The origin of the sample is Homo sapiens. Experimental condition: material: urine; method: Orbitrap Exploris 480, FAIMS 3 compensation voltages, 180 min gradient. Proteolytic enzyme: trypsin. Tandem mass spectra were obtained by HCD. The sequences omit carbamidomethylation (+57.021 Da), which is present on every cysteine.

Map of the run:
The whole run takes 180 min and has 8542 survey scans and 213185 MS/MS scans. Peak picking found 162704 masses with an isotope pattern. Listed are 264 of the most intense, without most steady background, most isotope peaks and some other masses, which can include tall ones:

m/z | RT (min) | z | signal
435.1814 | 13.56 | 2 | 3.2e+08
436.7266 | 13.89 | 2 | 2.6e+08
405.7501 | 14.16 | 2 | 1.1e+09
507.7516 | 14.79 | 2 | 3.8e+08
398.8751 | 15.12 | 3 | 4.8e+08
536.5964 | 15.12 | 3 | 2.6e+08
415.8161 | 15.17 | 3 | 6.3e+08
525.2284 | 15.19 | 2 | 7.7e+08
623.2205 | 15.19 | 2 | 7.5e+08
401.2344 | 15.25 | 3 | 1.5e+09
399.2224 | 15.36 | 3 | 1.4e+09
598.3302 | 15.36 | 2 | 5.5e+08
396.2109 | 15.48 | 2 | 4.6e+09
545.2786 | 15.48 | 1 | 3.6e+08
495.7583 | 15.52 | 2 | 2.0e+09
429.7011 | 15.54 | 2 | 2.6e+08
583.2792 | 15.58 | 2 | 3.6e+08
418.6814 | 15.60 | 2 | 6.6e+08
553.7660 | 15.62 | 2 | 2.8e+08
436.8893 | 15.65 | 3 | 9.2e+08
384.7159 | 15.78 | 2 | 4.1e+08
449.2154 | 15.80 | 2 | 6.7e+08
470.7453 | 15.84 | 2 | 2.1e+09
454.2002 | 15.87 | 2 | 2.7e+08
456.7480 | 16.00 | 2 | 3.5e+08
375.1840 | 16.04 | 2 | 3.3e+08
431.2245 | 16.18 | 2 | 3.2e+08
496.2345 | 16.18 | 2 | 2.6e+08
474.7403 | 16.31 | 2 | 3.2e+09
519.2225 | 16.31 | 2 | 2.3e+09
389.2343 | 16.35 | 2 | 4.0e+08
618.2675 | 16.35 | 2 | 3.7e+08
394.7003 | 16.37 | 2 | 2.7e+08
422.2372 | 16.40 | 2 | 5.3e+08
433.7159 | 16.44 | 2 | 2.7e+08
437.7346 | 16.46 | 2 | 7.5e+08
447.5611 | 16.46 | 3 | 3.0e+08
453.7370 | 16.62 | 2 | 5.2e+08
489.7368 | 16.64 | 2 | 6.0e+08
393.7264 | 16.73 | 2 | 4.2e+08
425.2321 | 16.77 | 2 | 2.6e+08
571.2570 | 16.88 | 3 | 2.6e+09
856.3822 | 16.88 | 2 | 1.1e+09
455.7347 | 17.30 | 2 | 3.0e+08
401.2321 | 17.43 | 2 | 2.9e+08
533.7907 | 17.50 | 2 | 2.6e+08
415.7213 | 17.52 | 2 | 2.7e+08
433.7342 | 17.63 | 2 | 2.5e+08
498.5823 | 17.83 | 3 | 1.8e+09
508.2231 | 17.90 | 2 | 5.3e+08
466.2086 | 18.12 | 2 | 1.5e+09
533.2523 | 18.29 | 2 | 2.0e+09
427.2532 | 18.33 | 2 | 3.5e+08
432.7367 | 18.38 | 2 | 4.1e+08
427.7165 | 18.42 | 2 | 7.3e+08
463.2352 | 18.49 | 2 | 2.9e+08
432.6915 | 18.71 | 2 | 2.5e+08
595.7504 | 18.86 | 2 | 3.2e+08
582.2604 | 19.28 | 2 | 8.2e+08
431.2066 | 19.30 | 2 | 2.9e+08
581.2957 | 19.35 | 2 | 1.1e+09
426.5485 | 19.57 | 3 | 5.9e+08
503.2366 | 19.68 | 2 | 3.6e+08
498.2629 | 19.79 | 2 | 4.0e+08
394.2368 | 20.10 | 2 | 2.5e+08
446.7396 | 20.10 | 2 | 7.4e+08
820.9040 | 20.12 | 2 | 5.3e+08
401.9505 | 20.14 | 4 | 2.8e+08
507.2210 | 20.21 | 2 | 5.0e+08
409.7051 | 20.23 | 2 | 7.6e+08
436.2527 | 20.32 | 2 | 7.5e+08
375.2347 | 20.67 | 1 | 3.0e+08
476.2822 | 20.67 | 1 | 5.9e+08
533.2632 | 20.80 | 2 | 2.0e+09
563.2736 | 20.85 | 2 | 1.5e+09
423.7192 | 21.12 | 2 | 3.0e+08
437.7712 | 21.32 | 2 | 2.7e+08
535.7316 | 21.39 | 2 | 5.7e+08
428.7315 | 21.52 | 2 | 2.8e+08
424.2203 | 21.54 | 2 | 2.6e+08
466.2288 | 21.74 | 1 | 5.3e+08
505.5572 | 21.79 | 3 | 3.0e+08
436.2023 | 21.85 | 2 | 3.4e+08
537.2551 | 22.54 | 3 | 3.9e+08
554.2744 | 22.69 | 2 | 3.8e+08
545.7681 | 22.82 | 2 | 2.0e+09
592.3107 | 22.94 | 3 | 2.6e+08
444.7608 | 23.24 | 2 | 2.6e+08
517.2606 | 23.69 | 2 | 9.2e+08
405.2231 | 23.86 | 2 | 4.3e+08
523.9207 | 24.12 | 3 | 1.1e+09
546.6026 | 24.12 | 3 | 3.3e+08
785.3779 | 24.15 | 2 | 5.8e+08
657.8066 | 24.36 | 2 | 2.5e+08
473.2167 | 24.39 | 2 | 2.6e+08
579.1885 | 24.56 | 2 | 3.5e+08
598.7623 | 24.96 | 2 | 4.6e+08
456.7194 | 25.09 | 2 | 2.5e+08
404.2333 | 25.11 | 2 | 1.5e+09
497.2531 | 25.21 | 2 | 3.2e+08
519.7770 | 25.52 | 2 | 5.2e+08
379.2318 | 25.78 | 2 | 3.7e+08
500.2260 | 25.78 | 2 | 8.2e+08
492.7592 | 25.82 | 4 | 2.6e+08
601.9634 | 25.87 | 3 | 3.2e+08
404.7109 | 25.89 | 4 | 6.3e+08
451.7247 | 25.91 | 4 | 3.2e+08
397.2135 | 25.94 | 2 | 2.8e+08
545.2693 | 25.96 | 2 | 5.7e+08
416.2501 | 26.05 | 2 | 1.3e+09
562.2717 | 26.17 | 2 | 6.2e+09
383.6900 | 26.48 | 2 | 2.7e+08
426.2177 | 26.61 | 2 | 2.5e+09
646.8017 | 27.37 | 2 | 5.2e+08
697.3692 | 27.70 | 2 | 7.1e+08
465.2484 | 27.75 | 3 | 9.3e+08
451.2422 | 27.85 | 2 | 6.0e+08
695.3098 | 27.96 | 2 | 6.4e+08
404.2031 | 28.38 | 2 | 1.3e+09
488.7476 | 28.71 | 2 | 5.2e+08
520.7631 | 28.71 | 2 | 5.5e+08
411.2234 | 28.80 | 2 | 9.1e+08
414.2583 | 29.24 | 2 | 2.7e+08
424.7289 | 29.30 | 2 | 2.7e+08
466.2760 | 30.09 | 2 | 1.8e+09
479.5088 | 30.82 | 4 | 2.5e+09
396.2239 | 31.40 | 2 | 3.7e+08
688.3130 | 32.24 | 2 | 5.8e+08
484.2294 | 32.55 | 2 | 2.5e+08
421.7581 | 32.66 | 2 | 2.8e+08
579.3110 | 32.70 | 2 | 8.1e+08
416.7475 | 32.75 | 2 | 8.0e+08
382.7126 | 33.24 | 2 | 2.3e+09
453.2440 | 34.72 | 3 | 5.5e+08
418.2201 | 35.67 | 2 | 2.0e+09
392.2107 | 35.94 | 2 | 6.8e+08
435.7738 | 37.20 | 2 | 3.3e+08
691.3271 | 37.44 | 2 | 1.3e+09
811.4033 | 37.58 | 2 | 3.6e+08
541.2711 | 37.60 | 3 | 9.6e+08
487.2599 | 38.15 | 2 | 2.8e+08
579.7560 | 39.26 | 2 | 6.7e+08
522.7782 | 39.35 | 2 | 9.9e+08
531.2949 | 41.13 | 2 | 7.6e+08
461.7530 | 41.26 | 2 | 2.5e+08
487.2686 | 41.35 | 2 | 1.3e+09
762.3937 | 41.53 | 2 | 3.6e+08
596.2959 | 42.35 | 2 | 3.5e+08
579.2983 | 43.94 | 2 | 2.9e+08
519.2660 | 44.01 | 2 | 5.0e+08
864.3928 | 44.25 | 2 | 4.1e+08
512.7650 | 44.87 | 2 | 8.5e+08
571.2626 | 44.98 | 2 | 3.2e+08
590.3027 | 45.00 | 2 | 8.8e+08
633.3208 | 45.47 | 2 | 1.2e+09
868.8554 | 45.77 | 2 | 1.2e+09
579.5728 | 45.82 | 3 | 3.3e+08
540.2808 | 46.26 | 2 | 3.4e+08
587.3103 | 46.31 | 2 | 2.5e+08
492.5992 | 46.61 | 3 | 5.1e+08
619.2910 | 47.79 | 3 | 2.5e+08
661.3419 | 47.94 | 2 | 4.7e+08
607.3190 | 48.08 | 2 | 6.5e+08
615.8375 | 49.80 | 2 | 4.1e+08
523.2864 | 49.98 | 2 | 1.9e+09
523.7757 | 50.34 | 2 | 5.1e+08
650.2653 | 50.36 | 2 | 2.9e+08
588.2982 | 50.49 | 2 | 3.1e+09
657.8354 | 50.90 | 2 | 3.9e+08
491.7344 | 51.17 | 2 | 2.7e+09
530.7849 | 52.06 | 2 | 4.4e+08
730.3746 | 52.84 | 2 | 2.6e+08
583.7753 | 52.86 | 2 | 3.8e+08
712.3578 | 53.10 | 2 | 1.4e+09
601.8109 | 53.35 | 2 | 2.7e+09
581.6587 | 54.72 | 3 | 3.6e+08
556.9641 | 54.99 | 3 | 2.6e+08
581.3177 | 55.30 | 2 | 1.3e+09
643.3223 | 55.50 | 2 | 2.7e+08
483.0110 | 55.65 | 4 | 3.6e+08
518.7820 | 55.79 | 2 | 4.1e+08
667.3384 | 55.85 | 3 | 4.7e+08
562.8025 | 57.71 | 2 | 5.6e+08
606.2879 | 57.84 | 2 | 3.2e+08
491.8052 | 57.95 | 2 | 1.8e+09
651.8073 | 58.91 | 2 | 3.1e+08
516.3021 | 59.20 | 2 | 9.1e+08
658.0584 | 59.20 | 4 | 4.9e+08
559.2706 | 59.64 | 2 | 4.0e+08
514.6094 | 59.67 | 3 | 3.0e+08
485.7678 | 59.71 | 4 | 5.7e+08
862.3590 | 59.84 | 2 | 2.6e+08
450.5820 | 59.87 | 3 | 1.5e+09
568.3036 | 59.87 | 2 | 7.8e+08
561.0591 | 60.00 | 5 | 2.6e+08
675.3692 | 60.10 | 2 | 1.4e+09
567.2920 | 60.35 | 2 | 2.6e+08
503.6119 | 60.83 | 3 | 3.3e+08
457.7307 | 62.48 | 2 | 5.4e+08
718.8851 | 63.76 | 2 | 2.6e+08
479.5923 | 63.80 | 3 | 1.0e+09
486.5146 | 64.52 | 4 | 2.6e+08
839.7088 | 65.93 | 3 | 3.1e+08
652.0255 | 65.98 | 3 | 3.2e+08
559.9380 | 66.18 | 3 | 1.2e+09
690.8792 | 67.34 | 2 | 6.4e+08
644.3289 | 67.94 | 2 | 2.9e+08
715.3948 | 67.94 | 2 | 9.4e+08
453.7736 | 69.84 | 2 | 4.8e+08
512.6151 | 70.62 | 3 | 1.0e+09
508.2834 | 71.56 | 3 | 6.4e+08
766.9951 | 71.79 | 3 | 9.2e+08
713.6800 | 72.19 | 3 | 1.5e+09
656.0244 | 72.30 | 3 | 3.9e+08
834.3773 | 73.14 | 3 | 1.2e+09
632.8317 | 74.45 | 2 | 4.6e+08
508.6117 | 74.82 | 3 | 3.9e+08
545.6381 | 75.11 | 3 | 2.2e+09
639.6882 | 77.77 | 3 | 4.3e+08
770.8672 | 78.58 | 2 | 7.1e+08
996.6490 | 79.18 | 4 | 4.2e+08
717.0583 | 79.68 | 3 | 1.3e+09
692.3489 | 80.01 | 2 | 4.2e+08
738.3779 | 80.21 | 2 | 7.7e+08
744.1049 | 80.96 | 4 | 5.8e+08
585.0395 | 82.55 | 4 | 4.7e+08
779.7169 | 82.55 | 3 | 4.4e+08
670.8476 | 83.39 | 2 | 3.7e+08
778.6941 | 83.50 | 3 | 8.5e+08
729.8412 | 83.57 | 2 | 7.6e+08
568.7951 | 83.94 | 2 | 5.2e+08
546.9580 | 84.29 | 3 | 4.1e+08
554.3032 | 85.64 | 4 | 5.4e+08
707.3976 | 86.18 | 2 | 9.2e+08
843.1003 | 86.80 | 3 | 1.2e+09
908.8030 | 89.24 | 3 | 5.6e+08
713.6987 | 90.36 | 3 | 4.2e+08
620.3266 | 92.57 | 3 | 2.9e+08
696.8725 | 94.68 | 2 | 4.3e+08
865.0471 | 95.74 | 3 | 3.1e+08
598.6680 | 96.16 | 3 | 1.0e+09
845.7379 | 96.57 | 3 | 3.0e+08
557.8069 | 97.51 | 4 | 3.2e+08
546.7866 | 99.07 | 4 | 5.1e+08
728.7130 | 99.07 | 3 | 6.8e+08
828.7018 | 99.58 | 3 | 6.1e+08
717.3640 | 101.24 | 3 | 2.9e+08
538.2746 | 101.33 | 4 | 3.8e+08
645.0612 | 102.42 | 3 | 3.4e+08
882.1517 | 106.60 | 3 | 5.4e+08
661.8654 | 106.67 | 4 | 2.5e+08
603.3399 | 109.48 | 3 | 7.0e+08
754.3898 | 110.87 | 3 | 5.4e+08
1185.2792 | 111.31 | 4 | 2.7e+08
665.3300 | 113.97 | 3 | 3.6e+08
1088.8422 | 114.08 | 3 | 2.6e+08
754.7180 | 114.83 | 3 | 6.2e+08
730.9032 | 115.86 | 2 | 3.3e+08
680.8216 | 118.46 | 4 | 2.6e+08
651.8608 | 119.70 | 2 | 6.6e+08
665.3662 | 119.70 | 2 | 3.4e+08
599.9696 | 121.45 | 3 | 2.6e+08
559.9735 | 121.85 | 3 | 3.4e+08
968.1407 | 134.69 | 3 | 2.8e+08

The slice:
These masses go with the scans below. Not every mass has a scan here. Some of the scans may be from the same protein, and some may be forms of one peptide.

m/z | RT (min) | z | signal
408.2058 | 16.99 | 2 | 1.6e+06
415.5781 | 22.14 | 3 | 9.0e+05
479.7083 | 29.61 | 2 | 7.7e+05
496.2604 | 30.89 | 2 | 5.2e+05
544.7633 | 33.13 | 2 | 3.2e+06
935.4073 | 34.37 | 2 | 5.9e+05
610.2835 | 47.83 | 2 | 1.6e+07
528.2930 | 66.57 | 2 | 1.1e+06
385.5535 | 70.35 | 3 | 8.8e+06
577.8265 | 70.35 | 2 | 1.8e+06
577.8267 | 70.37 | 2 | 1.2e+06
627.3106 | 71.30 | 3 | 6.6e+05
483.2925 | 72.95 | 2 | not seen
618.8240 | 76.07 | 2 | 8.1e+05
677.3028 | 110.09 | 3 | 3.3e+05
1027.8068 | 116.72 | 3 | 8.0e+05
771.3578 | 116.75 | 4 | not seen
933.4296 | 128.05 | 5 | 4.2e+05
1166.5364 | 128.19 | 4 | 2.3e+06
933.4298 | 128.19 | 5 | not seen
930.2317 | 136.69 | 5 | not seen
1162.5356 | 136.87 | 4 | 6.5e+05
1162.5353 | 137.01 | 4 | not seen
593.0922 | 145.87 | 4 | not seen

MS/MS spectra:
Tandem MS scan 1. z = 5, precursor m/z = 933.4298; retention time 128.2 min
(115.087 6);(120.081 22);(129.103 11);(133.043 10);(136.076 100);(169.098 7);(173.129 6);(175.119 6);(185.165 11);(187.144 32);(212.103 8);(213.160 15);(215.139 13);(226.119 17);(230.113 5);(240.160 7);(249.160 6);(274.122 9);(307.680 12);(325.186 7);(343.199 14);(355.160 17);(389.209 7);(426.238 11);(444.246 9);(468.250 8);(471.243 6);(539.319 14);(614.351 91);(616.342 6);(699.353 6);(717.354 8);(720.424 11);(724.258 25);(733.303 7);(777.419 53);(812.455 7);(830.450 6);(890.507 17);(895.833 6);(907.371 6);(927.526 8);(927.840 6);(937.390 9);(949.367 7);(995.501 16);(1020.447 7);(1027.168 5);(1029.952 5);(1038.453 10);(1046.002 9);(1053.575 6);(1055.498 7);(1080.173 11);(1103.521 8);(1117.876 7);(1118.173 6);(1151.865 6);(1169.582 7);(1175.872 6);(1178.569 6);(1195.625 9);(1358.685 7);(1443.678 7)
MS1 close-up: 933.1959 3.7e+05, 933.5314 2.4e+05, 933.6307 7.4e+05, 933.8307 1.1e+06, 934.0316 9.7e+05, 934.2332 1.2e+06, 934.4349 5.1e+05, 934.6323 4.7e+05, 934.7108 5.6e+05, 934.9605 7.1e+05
Call: TIQTICLPSM(ox)YNDPQFGTSCEITGFGKEN(deam)STDYLYPEQLK - likely; TIQTICLPSM(ox)YN(deam)DPQFGTSCEITGFGKENSTDYLYPEQLK - long shot
Explained peaks (first sequence):
614.35 → y5
307.68 → y5²⁺
777.42 → y6
389.21 → y6²⁺
890.51 → y7
1053.58 → y8
1046.00 → y18²⁺
215.14 → b2
343.20 → b3
444.25 → b4
717.35 → b6
830.45 → b7
129.10 → y1-H2O
325.19 → b3-H2O
426.24 → b4-H2O
539.32 → b5-H2O
699.35 → b6-H2O
187.14 → a2
212.10 → int QT-H2O
226.12 → int PQ
230.11 → int QT
274.12 → int IC
355.16 → int PEQ
468.25 → int PEQL
724.26 → int PSM(ox)YND
120.08 → immonium F
133.04 → immonium C(cam)
136.08 → immonium Y

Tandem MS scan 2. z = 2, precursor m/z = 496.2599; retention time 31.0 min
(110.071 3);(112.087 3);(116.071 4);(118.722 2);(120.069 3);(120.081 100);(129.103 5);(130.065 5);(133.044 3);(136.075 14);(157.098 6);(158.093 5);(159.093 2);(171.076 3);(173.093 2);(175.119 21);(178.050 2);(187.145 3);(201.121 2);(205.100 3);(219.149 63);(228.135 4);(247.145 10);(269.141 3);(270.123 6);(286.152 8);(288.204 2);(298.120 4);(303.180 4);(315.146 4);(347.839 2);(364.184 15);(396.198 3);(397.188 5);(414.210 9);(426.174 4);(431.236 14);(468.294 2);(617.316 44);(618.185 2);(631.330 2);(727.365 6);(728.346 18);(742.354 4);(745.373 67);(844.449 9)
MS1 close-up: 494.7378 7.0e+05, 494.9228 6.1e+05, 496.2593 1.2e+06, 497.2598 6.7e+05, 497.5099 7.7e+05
Call: FVQWQQR - near certain
Explained peaks:
175.12 → y1
303.18 → y2
431.24 → y3
617.32 → y4
745.37 → y5
844.45 → y6
247.15 → b2
158.09 → y1-NH3
286.15 → y2-NH3
414.21 → y3-NH3
728.35 → y5-NH3
219.15 → a2
228.14 → int VQ
315.15 → int QW
112.09 → immonium R-NH3
120.08 → immonium F
159.09 → immonium W

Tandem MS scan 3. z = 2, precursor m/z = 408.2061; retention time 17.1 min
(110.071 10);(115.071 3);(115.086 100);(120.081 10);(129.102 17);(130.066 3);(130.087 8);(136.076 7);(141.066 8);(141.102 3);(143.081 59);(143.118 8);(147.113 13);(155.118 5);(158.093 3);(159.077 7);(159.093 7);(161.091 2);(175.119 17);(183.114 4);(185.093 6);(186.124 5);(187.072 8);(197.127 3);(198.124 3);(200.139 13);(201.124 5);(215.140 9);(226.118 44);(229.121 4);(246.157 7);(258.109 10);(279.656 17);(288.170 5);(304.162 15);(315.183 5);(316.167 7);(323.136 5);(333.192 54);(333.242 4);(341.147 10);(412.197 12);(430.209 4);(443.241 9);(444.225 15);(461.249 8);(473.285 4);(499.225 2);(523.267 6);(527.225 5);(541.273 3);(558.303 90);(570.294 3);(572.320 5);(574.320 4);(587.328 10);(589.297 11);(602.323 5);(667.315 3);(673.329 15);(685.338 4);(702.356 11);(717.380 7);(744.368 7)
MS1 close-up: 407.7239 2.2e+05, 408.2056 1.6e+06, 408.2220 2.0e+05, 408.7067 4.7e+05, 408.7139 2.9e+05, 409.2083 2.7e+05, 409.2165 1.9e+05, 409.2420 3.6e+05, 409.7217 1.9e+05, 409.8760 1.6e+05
Call: AADPQWK - near certain
Explained peaks:
147.11 → y1
333.19 → y2
461.25 → y3
558.30 → y4
279.66 → y4²⁺
673.33 → y5
744.37 → y6
143.08 → b2
258.11 → b3
129.10 → y1-H2O
130.09 → y1-NH3
315.18 → y2-H2O
316.17 → y2-NH3
443.24 → y3-H2O
444.23 → y3-NH3
541.27 → y4-NH3
115.09 → a2
159.08 → int AD-CO
187.07 → int AD
198.12 → int PQ-CO
226.12 → int PQ
341.15 → int DPQ
412.20 → int PQW
527.23 → int DPQW
159.09 → immonium W

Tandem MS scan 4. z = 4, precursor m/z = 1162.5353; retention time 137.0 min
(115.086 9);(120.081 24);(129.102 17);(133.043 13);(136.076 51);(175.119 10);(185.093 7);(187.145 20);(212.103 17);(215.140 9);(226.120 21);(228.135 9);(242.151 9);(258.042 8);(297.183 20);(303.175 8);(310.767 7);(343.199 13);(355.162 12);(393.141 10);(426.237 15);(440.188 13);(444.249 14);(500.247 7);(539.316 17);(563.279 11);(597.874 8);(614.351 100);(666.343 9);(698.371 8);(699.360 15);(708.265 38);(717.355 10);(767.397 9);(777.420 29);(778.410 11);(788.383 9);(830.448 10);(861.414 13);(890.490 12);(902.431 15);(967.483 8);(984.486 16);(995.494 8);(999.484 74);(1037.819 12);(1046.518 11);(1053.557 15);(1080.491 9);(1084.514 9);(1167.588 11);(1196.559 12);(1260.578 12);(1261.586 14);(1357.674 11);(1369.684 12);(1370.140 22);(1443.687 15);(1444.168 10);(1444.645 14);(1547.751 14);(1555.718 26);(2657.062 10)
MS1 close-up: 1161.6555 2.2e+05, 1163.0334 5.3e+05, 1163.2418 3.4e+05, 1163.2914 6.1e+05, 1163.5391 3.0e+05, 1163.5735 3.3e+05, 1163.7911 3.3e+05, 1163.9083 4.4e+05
Call: TIQTICLPSMYNDPQFGTSCEITGFGKEN(deam)STDYLYPEQLK - likely; TIQTICLPSMYNDPQ(deam)FGTSCEITGFGKENSTDYLYPEQLK - long shot
Explained peaks (first sequence):
614.35 → y5
777.42 → y6
890.49 → y7
1053.56 → y8
995.49 → y17²⁺
1555.72 → y27²⁺
215.14 → b2
343.20 → b3
444.25 → b4
717.36 → b6
830.45 → b7
129.10 → y1-H2O
426.24 → b4-H2O
539.32 → b5-H2O
699.36 → b6-H2O
187.15 → a2
355.16 → int PEQ
393.14 → int YND
708.27 → int PSMYND
120.08 → immonium F
133.04 → immonium C(cam)
136.08 → immonium Y

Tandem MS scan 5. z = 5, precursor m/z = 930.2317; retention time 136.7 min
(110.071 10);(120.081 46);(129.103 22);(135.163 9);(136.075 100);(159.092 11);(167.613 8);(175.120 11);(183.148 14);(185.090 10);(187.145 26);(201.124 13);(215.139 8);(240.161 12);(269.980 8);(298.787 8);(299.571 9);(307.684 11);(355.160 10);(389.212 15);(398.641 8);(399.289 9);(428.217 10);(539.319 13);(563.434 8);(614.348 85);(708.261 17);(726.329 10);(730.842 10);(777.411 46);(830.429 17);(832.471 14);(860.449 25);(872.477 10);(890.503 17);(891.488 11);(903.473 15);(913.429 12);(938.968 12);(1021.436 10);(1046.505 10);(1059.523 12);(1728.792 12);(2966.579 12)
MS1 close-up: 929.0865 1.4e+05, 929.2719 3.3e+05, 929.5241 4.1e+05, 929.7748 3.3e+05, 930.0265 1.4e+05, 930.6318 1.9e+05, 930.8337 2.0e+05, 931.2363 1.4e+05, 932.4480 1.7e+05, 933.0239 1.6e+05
Call: TIQTICLPSMYN(deam)DPQFGTSCEITGFGKENSTDYLYPEQLK - long shot; TIQTICLPSMYNDPQFGTSCEITGFGKEN(deam)STDYLYPEQLK - long shot; TIQTICLPSMYNDPQFGTSCEITGFGKENSTDYLYPEQLK at M+1 - long shot; TIQTICLPSMYNDPQ(deam)FGTSCEITGFGKENSTDYLYPEQLK - long shot
Explained peaks (first sequence):
614.35 → y5
307.68 → y5²⁺
777.41 → y6
389.21 → y6²⁺
890.50 → y7
215.14 → b2
830.43 → b7
129.10 → y1-H2O
872.48 → y7-H2O
539.32 → b5-H2O
187.15 → a2
185.09 → int PS
355.16 → int PEQ
120.08 → immonium F
136.08 → immonium Y

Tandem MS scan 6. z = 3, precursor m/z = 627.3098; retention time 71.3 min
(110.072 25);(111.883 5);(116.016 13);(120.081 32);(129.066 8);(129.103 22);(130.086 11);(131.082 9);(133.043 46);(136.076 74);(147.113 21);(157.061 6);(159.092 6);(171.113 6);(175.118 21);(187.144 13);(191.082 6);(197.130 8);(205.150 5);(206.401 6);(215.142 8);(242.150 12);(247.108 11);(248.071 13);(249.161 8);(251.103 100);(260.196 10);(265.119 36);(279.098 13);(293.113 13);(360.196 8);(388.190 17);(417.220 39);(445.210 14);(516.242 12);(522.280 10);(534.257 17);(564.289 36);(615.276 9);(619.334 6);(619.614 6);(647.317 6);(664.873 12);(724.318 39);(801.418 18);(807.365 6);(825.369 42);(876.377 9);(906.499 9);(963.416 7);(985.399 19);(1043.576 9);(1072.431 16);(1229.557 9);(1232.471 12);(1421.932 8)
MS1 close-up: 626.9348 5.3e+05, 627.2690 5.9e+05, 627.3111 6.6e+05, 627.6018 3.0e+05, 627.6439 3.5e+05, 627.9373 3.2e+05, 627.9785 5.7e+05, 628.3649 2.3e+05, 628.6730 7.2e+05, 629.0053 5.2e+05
Call: DYSADTLAHHN(-nh3)DIALLK - long shot
Explained peaks:
147.11 → y1
260.20 → y2
187.14 → y3²⁺
906.50 → y8
1043.58 → y9
522.28 → y9²⁺
664.87 → y12²⁺
801.42 → y15²⁺
279.10 → b2
129.10 → y1-H2O
130.09 → y1-NH3
251.10 → a2
110.07 → immonium H
136.08 → immonium Y

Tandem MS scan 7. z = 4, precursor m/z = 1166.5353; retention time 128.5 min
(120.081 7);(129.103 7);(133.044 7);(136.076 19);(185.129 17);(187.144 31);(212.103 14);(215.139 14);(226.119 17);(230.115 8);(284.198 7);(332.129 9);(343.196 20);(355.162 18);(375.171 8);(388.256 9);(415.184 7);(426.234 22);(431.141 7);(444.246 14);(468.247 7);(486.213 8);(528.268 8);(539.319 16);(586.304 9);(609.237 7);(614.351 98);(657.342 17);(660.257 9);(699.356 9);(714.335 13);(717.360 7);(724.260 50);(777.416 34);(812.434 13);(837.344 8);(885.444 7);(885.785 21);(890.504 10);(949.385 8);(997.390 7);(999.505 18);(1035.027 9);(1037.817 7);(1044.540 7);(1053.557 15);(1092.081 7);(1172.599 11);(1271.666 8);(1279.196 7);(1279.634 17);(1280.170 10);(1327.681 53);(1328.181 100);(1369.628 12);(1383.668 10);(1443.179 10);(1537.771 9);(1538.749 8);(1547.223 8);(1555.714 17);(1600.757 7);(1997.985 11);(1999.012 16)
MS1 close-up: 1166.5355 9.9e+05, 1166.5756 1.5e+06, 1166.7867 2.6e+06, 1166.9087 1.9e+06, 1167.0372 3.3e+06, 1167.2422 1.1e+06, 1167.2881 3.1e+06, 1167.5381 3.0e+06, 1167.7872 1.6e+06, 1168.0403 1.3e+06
Call: TIQTICLPSM(ox)YNDPQFGTSCEITGFGKEN(deam)STDYLYPEQLK - likely; TIQTICLP(ox)SMYNDPQFGTSCEITGFGKEN(deam)STDYLYPEQLK - long shot
Explained peaks (first sequence):
388.26 → y3
614.35 → y5
777.42 → y6
890.50 → y7
1053.56 → y8
1600.76 → y13
1369.63 → y24²⁺
1443.18 → y25²⁺
1555.71 → y27²⁺
215.14 → b2
343.20 → b3
444.25 → b4
717.36 → b6
129.10 → y1-H2O
1547.22 → y27-NH3²⁺
426.23 → b4-H2O
539.32 → b5-H2O
699.36 → b6-H2O
812.43 → b7-H2O
187.14 → a2
332.13 → int PSM(ox)
355.16 → int PEQ
375.17 → int TIC
468.25 → int PEQL
609.24 → int PSM(ox)YN
724.26 → int PSM(ox)YND
120.08 → immonium F
133.04 → immonium C(cam)
136.08 → immonium Y

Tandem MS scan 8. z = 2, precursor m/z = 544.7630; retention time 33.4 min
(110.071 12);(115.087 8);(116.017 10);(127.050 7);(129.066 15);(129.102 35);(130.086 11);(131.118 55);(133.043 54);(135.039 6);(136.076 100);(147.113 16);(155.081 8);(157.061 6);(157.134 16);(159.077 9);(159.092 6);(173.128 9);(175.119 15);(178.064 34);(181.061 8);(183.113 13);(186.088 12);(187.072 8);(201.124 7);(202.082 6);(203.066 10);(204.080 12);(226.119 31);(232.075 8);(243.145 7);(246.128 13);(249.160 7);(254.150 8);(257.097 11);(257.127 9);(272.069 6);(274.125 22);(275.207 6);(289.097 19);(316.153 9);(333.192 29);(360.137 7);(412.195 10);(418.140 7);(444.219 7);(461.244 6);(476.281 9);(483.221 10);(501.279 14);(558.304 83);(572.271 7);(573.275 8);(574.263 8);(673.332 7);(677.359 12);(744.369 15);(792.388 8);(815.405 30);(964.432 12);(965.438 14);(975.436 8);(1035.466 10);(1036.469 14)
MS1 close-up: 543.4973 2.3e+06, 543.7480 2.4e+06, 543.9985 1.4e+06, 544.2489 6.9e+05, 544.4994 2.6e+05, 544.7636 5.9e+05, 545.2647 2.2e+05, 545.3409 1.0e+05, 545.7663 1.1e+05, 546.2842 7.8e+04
Against scan 3, the neutral mass is about 273.11 Da heavier. Shared peaks include scan 3's y1, y2, y4, y5 and y6.
Call: LCAADPQWK - near certain
Explained peaks:
147.11 → y1
333.19 → y2
558.30 → y4
673.33 → y5
744.37 → y6
815.41 → y7
975.44 → y8
274.13 → b2
129.10 → y1-H2O
130.09 → y1-NH3
444.22 → y3-NH3
246.13 → a2
412.20 → int PQW
418.14 → int CAAD
133.04 → immonium C(cam)
159.09 → immonium W

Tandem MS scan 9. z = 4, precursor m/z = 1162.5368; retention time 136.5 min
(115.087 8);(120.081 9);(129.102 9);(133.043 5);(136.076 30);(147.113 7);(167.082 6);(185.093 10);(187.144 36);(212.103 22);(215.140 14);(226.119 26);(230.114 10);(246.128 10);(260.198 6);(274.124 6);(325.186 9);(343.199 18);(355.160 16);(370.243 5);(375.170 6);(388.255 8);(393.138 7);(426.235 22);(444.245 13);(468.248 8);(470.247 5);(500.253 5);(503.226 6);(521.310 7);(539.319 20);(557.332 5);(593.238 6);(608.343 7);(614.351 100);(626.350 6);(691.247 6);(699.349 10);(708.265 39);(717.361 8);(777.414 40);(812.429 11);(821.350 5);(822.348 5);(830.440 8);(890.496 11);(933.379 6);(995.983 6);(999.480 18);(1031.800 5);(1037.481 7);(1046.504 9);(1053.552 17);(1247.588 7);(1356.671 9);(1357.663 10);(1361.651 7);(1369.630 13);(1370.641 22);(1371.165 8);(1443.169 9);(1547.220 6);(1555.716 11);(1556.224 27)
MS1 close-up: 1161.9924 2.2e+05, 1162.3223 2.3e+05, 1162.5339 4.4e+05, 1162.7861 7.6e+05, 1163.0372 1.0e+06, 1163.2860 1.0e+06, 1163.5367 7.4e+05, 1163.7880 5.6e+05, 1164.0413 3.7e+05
Call: TIQTICLPSMYNDPQFGTSCEITGFGKEN(deam)STDYLYPEQLK - likely
Explained peaks:
147.11 → y1
260.20 → y2
388.26 → y3
614.35 → y5
777.41 → y6
890.50 → y7
1053.55 → y8
1356.67 → y11
1369.63 → y24²⁺
1443.17 → y25²⁺
1555.72 → y27²⁺
1037.48 → y27³⁺
215.14 → b2
343.20 → b3
444.25 → b4
557.33 → b5
717.36 → b6
830.44 → b7
129.10 → y1-H2O
370.24 → y3-H2O
1547.22 → y27-NH3²⁺
325.19 → b3-H2O
426.24 → b4-H2O
539.32 → b5-H2O
699.35 → b6-H2O
812.43 → b7-H2O
187.14 → a2
167.08 → int PS-H2O
185.09 → int PS
212.10 → int QT-H2O
226.12 → int PQ
230.11 → int QT
246.13 → int IC-CO
274.12 → int IC
355.16 → int PEQ
375.17 → int TIC
393.14 → int YND
468.25 → int PEQL
503.23 → int QTIC
593.24 → int PSMYN
708.27 → int PSMYND
120.08 → immonium F
133.04 → immonium C(cam)
136.08 → immonium Y
1357.66 → y11 iso1
1556.22 → y27²⁺ iso1

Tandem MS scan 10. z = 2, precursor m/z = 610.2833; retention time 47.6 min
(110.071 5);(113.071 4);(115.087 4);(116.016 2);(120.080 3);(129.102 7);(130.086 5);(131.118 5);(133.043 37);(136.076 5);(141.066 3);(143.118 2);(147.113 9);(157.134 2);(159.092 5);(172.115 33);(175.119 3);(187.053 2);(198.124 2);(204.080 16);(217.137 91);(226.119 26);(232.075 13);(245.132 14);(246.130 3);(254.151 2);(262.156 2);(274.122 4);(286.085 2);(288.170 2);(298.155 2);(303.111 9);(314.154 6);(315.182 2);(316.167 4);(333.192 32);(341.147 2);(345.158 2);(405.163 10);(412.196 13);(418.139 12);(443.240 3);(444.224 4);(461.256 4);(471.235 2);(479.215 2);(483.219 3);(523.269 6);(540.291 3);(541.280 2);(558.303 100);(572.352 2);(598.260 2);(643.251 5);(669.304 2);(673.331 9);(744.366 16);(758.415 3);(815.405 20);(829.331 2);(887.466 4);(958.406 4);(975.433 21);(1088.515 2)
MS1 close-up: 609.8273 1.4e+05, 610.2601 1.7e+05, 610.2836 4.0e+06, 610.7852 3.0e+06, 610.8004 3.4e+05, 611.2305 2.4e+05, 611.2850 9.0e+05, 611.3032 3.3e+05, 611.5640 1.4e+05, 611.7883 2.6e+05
Against scan 8, the neutral mass is about 131.04 Da heavier. Recurring here: scan 8's y1, y2, y4, y5, y6, y7 and y8. Shifted by that mass: scan 8's b2 to 405.16 (b3 here).
Call: MLCAADPQWK - near certain
Explained peaks:
147.11 → y1
333.19 → y2
461.26 → y3
558.30 → y4
673.33 → y5
744.37 → y6
815.41 → y7
975.43 → y8
1088.52 → y9
245.13 → b2
405.16 → b3
129.10 → y1-H2O
130.09 → y1-NH3
315.18 → y2-H2O
316.17 → y2-NH3
443.24 → y3-H2O
444.22 → y3-NH3
540.29 → y4-H2O
541.28 → y4-NH3
958.41 → y8-NH3
479.22 → y8-H2O²⁺
217.14 → a2
198.12 → int PQ-CO
204.08 → int CA-CO
226.12 → int PQ
232.08 → int CA
274.12 → int LC
303.11 → int CAA
341.15 → int DPQ
345.16 → int LCA
412.20 → int PQW
418.14 → int CAAD
133.04 → immonium C(cam)
159.09 → immonium W

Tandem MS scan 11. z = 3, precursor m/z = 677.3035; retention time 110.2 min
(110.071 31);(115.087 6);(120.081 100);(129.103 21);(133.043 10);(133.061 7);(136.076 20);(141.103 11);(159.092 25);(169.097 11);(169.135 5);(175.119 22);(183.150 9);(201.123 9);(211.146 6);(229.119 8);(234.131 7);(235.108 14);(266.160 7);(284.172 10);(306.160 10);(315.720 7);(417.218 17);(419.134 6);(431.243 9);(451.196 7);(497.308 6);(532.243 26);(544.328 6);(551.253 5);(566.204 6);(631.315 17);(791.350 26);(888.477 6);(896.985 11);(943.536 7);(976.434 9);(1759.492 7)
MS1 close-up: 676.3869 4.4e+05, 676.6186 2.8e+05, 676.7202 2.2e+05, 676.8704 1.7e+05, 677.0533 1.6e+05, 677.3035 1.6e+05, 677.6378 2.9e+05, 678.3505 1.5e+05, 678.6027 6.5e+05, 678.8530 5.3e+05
Call: FSDTDLLDFGQCVDQNR - near certain
Explained peaks:
175.12 → y1
417.22 → y3
532.24 → y4
631.32 → y5
791.35 → y6
976.43 → y8
235.11 → b2
566.20 → b5
451.20 → y7-H2O²⁺
201.12 → int DL-CO
229.12 → int DL
120.08 → immonium F
133.04 → immonium C(cam)

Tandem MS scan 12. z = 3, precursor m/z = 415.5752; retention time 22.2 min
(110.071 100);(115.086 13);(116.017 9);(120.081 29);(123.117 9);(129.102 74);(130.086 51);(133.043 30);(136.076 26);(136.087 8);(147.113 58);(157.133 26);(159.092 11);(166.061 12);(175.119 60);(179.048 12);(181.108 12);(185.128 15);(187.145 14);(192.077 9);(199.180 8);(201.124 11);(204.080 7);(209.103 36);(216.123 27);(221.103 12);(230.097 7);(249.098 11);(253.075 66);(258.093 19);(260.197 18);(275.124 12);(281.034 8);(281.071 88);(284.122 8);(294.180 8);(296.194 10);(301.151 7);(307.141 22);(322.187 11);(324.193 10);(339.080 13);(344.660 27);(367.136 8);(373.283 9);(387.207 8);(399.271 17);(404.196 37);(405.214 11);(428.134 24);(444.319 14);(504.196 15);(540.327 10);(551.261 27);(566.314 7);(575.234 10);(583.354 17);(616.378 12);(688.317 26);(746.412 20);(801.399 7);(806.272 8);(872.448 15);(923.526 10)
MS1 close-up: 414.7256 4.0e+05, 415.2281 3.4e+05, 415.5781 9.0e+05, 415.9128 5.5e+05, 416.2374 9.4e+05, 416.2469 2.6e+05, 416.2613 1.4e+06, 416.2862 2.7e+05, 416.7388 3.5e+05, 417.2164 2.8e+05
Call: LAHHNDIALLK - near certain
Explained peaks:
147.11 → y1
260.20 → y2
373.28 → y3
187.15 → y3²⁺
444.32 → y4
923.53 → y8
566.31 → y10²⁺
185.13 → b2
322.19 → b3
688.32 → b6
344.66 → b6²⁺
801.40 → b7
872.45 → b8
129.10 → y1-H2O
130.09 → y1-NH3
157.13 → a2
367.14 → int HND
504.20 → int HHND
110.07 → immonium H

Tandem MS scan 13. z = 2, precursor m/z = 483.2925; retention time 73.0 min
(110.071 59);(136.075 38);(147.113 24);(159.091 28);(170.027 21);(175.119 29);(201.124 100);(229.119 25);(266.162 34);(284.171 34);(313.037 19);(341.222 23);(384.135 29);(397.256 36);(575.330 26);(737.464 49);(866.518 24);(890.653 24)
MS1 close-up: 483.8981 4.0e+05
Call: VENLILHK - near certain
Explained peaks:
147.11 → y1
284.17 → y2
397.26 → y3
737.46 → y6
866.52 → y7
229.12 → b2
266.16 → y2-H2O
201.12 → a2
110.07 → immonium H

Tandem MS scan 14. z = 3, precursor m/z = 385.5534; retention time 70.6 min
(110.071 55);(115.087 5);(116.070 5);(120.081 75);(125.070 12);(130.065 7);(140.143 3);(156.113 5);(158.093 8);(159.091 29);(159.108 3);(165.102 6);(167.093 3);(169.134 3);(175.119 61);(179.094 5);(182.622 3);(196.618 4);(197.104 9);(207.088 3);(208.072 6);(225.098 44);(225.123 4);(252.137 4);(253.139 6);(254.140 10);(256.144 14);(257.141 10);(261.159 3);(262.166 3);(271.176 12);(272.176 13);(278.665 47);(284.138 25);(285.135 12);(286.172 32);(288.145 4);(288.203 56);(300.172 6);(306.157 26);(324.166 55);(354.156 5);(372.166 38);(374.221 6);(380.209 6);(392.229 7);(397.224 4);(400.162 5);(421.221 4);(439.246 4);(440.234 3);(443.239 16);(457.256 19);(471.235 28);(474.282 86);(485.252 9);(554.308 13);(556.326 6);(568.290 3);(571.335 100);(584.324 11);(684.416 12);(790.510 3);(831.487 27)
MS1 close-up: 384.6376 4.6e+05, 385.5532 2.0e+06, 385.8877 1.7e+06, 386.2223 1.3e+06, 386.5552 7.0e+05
Call: VSHFLPWIR - near certain
Explained peaks:
175.12 → y1
288.20 → y2
474.28 → y3
571.34 → y4
286.17 → y4²⁺
684.42 → y5
831.49 → y6
324.17 → b3
471.24 → b4
584.32 → b5
158.09 → y1-NH3
271.18 → y2-NH3
457.26 → y3-NH3
554.31 → y4-NH3
306.16 → b3-H2O
443.24 → a4
556.33 → a5
197.10 → int SH-CO
207.09 → int SH-H2O
225.10 → int SH
256.14 → int PW-CO
257.14 → int HF-CO
261.16 → int FL
272.18 → int WI-CO
284.14 → int PW
285.14 → int HF
300.17 → int WI
354.16 → int SHF-H2O
372.17 → int SHF
397.22 → int LPW
485.25 → int SHFL
110.07 → immonium H
120.08 → immonium F
159.09 → immonium W

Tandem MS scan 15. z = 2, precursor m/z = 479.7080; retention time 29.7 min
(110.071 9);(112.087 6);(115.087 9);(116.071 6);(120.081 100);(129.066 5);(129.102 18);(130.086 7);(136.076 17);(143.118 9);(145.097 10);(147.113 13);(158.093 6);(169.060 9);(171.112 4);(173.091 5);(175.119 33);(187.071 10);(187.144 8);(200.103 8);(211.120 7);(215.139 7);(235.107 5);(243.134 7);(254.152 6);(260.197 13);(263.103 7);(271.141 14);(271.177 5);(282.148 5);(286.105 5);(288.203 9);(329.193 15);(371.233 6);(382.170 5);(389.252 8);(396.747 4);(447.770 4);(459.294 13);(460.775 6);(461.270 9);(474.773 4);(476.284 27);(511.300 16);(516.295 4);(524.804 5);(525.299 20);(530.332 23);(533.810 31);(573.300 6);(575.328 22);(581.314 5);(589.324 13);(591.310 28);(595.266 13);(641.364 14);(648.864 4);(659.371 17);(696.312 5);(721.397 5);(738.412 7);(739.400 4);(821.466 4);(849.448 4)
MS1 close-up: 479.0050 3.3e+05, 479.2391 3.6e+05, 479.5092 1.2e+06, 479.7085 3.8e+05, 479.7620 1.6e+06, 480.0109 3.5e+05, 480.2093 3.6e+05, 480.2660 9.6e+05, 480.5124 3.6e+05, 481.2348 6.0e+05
Call: unidentified

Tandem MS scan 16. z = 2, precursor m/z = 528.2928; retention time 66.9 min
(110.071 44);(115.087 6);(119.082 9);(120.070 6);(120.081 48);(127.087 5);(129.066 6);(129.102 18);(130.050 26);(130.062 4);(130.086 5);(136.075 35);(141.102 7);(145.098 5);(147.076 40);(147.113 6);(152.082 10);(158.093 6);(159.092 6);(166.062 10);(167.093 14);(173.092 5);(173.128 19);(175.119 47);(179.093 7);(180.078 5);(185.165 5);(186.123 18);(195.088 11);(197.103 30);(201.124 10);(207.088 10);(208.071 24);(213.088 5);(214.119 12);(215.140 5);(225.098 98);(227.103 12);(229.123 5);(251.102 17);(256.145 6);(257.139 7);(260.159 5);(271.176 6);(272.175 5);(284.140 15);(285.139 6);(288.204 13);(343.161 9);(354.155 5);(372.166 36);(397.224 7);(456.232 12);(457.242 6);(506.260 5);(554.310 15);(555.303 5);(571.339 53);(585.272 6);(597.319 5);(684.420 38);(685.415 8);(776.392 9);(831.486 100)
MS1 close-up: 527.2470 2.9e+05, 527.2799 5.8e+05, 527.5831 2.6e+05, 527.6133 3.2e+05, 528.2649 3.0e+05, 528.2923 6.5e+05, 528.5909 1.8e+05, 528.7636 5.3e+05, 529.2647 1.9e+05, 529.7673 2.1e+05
Compared with scan 14, this peptide measures about 99.07 Da lighter. Shared peaks include that scan's y1, y2, y4, y5 and y6. Shifted by that mass: scan 14's b3 to 225.10 (b2 here), b4 to 372.17 (b3 here).
Call: SHFLPWIR - near certain
Explained peaks:
175.12 → y1
288.20 → y2
571.34 → y4
684.42 → y5
831.49 → y6
225.10 → b2
372.17 → b3
158.09 → y1-NH3
271.18 → y2-NH3
554.31 → y4-NH3
207.09 → b2-H2O
354.16 → b3-H2O
197.10 → a2
256.15 → int PW-CO
284.14 → int PW
397.22 → int LPW
110.07 → immonium H
120.08 → immonium F
159.09 → immonium W

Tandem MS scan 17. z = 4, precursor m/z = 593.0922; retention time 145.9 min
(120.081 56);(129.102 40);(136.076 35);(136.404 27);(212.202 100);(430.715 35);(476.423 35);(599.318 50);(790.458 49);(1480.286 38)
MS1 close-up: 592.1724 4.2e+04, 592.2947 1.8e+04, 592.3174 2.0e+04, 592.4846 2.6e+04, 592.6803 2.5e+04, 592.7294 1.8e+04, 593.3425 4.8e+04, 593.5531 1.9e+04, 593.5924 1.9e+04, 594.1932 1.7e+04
Call: IRAEELLDGILDKIPTFQGLK - toss-up
Explained peaks:
790.46 → y7
599.32 → b5
129.10 → y1-H2O
120.08 → immonium F

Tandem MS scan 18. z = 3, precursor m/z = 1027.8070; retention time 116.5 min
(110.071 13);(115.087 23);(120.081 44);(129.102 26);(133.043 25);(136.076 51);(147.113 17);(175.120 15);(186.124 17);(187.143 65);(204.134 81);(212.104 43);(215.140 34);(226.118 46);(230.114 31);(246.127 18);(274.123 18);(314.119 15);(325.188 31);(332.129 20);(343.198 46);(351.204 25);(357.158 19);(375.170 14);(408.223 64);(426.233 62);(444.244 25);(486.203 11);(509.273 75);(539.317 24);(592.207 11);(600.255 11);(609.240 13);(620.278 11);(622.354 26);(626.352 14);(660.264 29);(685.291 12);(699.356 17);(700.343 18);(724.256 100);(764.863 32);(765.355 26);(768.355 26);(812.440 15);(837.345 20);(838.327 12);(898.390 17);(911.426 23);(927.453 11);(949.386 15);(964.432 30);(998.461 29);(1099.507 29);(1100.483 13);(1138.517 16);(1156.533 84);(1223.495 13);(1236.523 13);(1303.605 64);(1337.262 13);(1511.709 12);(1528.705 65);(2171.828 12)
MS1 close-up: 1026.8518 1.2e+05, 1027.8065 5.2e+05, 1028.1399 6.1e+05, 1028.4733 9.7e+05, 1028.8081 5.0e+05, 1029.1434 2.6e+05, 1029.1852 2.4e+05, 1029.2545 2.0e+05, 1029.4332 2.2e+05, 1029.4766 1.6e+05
Call: TIQTICLPSM(ox)YNDPQFGTSCEITGFGK - near certain
Explained peaks:
147.11 → y1
204.13 → y2
351.20 → y3
408.22 → y4
509.27 → y5
622.35 → y6
911.43 → y8
998.46 → y9
1099.51 → y10
1156.53 → y11
1303.61 → y12
1528.71 → y14
764.86 → y14²⁺
215.14 → b2
343.20 → b3
444.24 → b4
129.10 → y1-H2O
186.12 → y2-H2O
1138.52 → y11-H2O
1511.71 → y14-NH3
325.19 → b3-H2O
426.23 → b4-H2O
539.32 → b5-H2O
699.36 → b6-H2O
700.34 → b6-NH3
812.44 → b7-H2O
187.14 → a2
212.10 → int QT-H2O
226.12 → int PQ
230.11 → int QT
246.13 → int IC-CO
274.12 → int IC
314.12 → int PSM(ox)-H2O
332.13 → int PSM(ox)
357.16 → int TIC-H2O
375.17 → int TIC
724.26 → int PSM(ox)YND
120.08 → immonium F
133.04 → immonium C(cam)
136.08 → immonium Y

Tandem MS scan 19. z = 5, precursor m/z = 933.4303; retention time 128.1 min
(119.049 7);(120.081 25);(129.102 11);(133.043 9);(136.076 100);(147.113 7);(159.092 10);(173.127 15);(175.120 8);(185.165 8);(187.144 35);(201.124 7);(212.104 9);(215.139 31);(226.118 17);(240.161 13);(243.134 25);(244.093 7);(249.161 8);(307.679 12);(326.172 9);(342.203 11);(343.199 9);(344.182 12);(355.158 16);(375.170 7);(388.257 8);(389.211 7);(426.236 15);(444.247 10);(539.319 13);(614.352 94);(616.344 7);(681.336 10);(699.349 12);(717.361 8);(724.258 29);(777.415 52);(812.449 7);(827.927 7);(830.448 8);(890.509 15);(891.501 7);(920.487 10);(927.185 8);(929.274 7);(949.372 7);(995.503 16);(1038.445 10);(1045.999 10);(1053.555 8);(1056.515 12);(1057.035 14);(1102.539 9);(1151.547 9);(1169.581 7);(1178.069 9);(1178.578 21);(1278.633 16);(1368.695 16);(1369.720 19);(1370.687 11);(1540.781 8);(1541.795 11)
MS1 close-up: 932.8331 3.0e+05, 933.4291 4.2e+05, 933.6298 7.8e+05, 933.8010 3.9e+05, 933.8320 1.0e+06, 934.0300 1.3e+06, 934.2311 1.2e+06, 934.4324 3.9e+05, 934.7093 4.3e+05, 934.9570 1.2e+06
Against scan 18, this peptide measures about 1581.72 Da heavier. Shared peaks include scan 18's b2, b3, b4 and y1.
Call: TIQTICLPSM(ox)YNDPQFGTSCEITGFGKEN(deam)STDYLYPEQLK - toss-up
Explained peaks:
147.11 → y1
388.26 → y3
614.35 → y5
307.68 → y5²⁺
777.42 → y6
389.21 → y6²⁺
890.51 → y7
1053.56 → y8
1046.00 → y18²⁺
1102.54 → y19²⁺
215.14 → b2
343.20 → b3
444.25 → b4
717.36 → b6
830.45 → b7
129.10 → y1-H2O
1151.55 → y9-NH3
326.17 → b3-NH3
426.24 → b4-H2O
539.32 → b5-H2O
699.35 → b6-H2O
187.14 → a2
226.12 → int PQ
243.13 → int EI
344.18 → int EIT
375.17 → int TIC
724.26 → int PSM(ox)YND
120.08 → immonium F
133.04 → immonium C(cam)
136.08 → immonium Y

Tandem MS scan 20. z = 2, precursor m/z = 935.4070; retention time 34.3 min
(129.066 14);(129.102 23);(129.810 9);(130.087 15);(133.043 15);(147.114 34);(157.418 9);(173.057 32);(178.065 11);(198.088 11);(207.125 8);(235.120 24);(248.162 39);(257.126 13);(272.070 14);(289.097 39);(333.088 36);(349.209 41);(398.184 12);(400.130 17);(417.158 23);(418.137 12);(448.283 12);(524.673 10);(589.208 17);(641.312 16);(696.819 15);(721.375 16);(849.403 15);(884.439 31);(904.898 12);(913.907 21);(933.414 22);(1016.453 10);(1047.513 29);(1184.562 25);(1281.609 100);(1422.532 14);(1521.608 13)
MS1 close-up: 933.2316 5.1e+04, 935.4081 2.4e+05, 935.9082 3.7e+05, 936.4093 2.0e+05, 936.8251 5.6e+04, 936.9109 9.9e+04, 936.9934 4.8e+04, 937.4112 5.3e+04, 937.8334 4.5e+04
Call: (carb)-ECQQPHYYGSEVTTK - likely
Explained peaks:
147.11 → y1
248.16 → y2
349.21 → y3
448.28 → y4
721.38 → y7
884.44 → y8
1047.51 → y9
1184.56 → y10
1281.61 → y11
641.31 → y11²⁺
173.06 → b1
333.09 → b2
589.21 → b4
1422.53 → b11
1521.61 → b12
129.10 → y1-H2O
130.09 → y1-NH3
207.13 → int PH-CO
235.12 → int PH
257.13 → int QQ
289.10 → int CQ
398.18 → int PHY
417.16 → int CQQ
133.04 → immonium C(cam)

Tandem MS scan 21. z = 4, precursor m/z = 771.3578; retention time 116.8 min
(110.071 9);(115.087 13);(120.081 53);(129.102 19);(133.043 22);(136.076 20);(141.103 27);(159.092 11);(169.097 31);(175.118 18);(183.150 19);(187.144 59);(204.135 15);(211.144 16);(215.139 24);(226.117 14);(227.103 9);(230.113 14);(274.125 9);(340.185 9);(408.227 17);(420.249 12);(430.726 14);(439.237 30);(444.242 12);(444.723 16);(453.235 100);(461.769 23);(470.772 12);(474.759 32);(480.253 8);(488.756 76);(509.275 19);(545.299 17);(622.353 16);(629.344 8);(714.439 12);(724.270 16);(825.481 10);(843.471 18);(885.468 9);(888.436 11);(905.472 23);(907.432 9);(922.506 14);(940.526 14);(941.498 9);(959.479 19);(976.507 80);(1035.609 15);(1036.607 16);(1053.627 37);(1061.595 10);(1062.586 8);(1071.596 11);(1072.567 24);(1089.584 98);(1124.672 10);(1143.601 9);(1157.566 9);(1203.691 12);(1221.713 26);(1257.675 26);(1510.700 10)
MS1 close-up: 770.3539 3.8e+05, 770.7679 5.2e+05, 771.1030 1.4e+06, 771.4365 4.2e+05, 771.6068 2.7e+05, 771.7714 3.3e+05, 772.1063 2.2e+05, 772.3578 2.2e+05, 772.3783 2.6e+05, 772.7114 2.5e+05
Call: TIQTICLPSM(ox)YNDPQFGTSCEITGFGK at M+1 - toss-up
Explained peaks:
204.14 → y2
408.23 → y4
509.28 → y5
622.35 → y6
215.14 → b2
444.24 → b4
129.10 → y1-H2O
1510.70 → y14-H2O
187.14 → a2
120.08 → immonium F
133.04 → immonium C(cam)
136.08 → immonium Y

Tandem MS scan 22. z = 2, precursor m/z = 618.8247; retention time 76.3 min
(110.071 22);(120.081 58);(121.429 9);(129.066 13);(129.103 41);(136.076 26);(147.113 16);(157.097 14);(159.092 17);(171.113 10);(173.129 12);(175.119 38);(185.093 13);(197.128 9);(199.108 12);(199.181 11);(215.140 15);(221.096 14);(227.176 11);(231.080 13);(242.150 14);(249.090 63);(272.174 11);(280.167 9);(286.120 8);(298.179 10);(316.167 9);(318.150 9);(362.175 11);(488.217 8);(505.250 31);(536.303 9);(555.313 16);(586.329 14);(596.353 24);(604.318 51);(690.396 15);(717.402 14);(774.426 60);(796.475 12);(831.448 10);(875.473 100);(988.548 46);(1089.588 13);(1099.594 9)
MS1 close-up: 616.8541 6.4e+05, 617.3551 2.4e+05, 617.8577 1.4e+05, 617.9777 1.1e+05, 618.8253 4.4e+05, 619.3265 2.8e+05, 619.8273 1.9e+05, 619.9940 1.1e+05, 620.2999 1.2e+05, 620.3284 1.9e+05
Call: M(ox)TLTGIVSWGR - near certain
Explained peaks:
175.12 → y1
505.25 → y4
604.32 → y5
717.40 → y6
774.43 → y7
875.47 → y8
988.55 → y9
1089.59 → y10
249.09 → b2
362.18 → b3
488.22 → y4-NH3
536.30 → y10-H2O²⁺
185.09 → b2-CH4SO
231.08 → b2-H2O
221.10 → a2
171.11 → int GI
197.13 → int TL-H2O
215.14 → int TL
159.09 → immonium W

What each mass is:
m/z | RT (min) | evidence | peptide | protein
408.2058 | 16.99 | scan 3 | AADPQWK | PLAU
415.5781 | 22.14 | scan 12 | LAHHNDIALLK | PLAU
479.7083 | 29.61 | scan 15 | unlabelled | -
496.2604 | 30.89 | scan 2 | FVQWQQR | -
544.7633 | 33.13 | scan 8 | LCAADPQWK | PLAU
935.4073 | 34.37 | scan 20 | (carb)-ECQQPHYYGSEVTTK (uncertain) | PLAU, if the peptide is right
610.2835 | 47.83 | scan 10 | MLCAADPQWK | PLAU
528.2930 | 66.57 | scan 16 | SHFLPWIR | PLAU
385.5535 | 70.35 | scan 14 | VSHFLPWIR | PLAU
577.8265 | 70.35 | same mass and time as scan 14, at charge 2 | VSHFLPWIR | PLAU
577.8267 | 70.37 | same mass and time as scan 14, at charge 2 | VSHFLPWIR | PLAU
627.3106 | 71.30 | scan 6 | DYSADTLAHHN(-nh3)DIALLK (only a guess) | PLAU, if the peptide is right
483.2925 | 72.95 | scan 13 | VENLILHK | PLAU
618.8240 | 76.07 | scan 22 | M(ox)TLTGIVSWGR | PLAU
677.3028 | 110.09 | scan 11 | FSDTDLLDFGQCVDQNR | NPL
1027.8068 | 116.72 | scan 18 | TIQTICLPSM(ox)YNDPQFGTSCEITGFGK | PLAU
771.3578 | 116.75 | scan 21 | TIQTICLPSM(ox)YNDPQFGTSCEITGFGK at M+1 (uncertain) | PLAU, if the peptide is right
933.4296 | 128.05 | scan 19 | TIQTICLPSM(ox)YNDPQFGTSCEITGFGKEN(deam)STDYLYPEQLK (uncertain) | PLAU, if the peptide is right
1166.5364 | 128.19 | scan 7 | TIQTICLPSM(ox)YNDPQFGTSCEITGFGKEN(deam)STDYLYPEQLK (uncertain) | PLAU, if the peptide is right
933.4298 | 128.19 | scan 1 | TIQTICLPSM(ox)YNDPQFGTSCEITGFGKEN(deam)STDYLYPEQLK (uncertain) | PLAU
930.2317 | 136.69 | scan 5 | TIQTICLPSMYN(deam)DPQFGTSCEITGFGKENSTDYLYPEQLK (only a guess) | PLAU, if the peptide is right
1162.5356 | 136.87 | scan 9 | TIQTICLPSMYNDPQFGTSCEITGFGKEN(deam)STDYLYPEQLK (uncertain) | PLAU, if the peptide is right
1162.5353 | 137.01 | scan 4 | TIQTICLPSMYNDPQFGTSCEITGFGKEN(deam)STDYLYPEQLK (uncertain) | PLAU
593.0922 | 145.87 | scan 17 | IRAEELLDGILDKIPTFQGLK (uncertain) | NPL, if the peptide is right

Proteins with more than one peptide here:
- Scans 1, 3, 4, 8, 10, 12, 13, 14, 16, 18 and 22: 10 peptides of Urokinase-type plasminogen activator (PLAU, P00749). These scans cover residues 256-263, 270-280, 294-333, 359-368, 388-398 and 412-420 of its 431 residues. Scans 5, 6, 7, 9, 19, 20 and 21 may belong here too.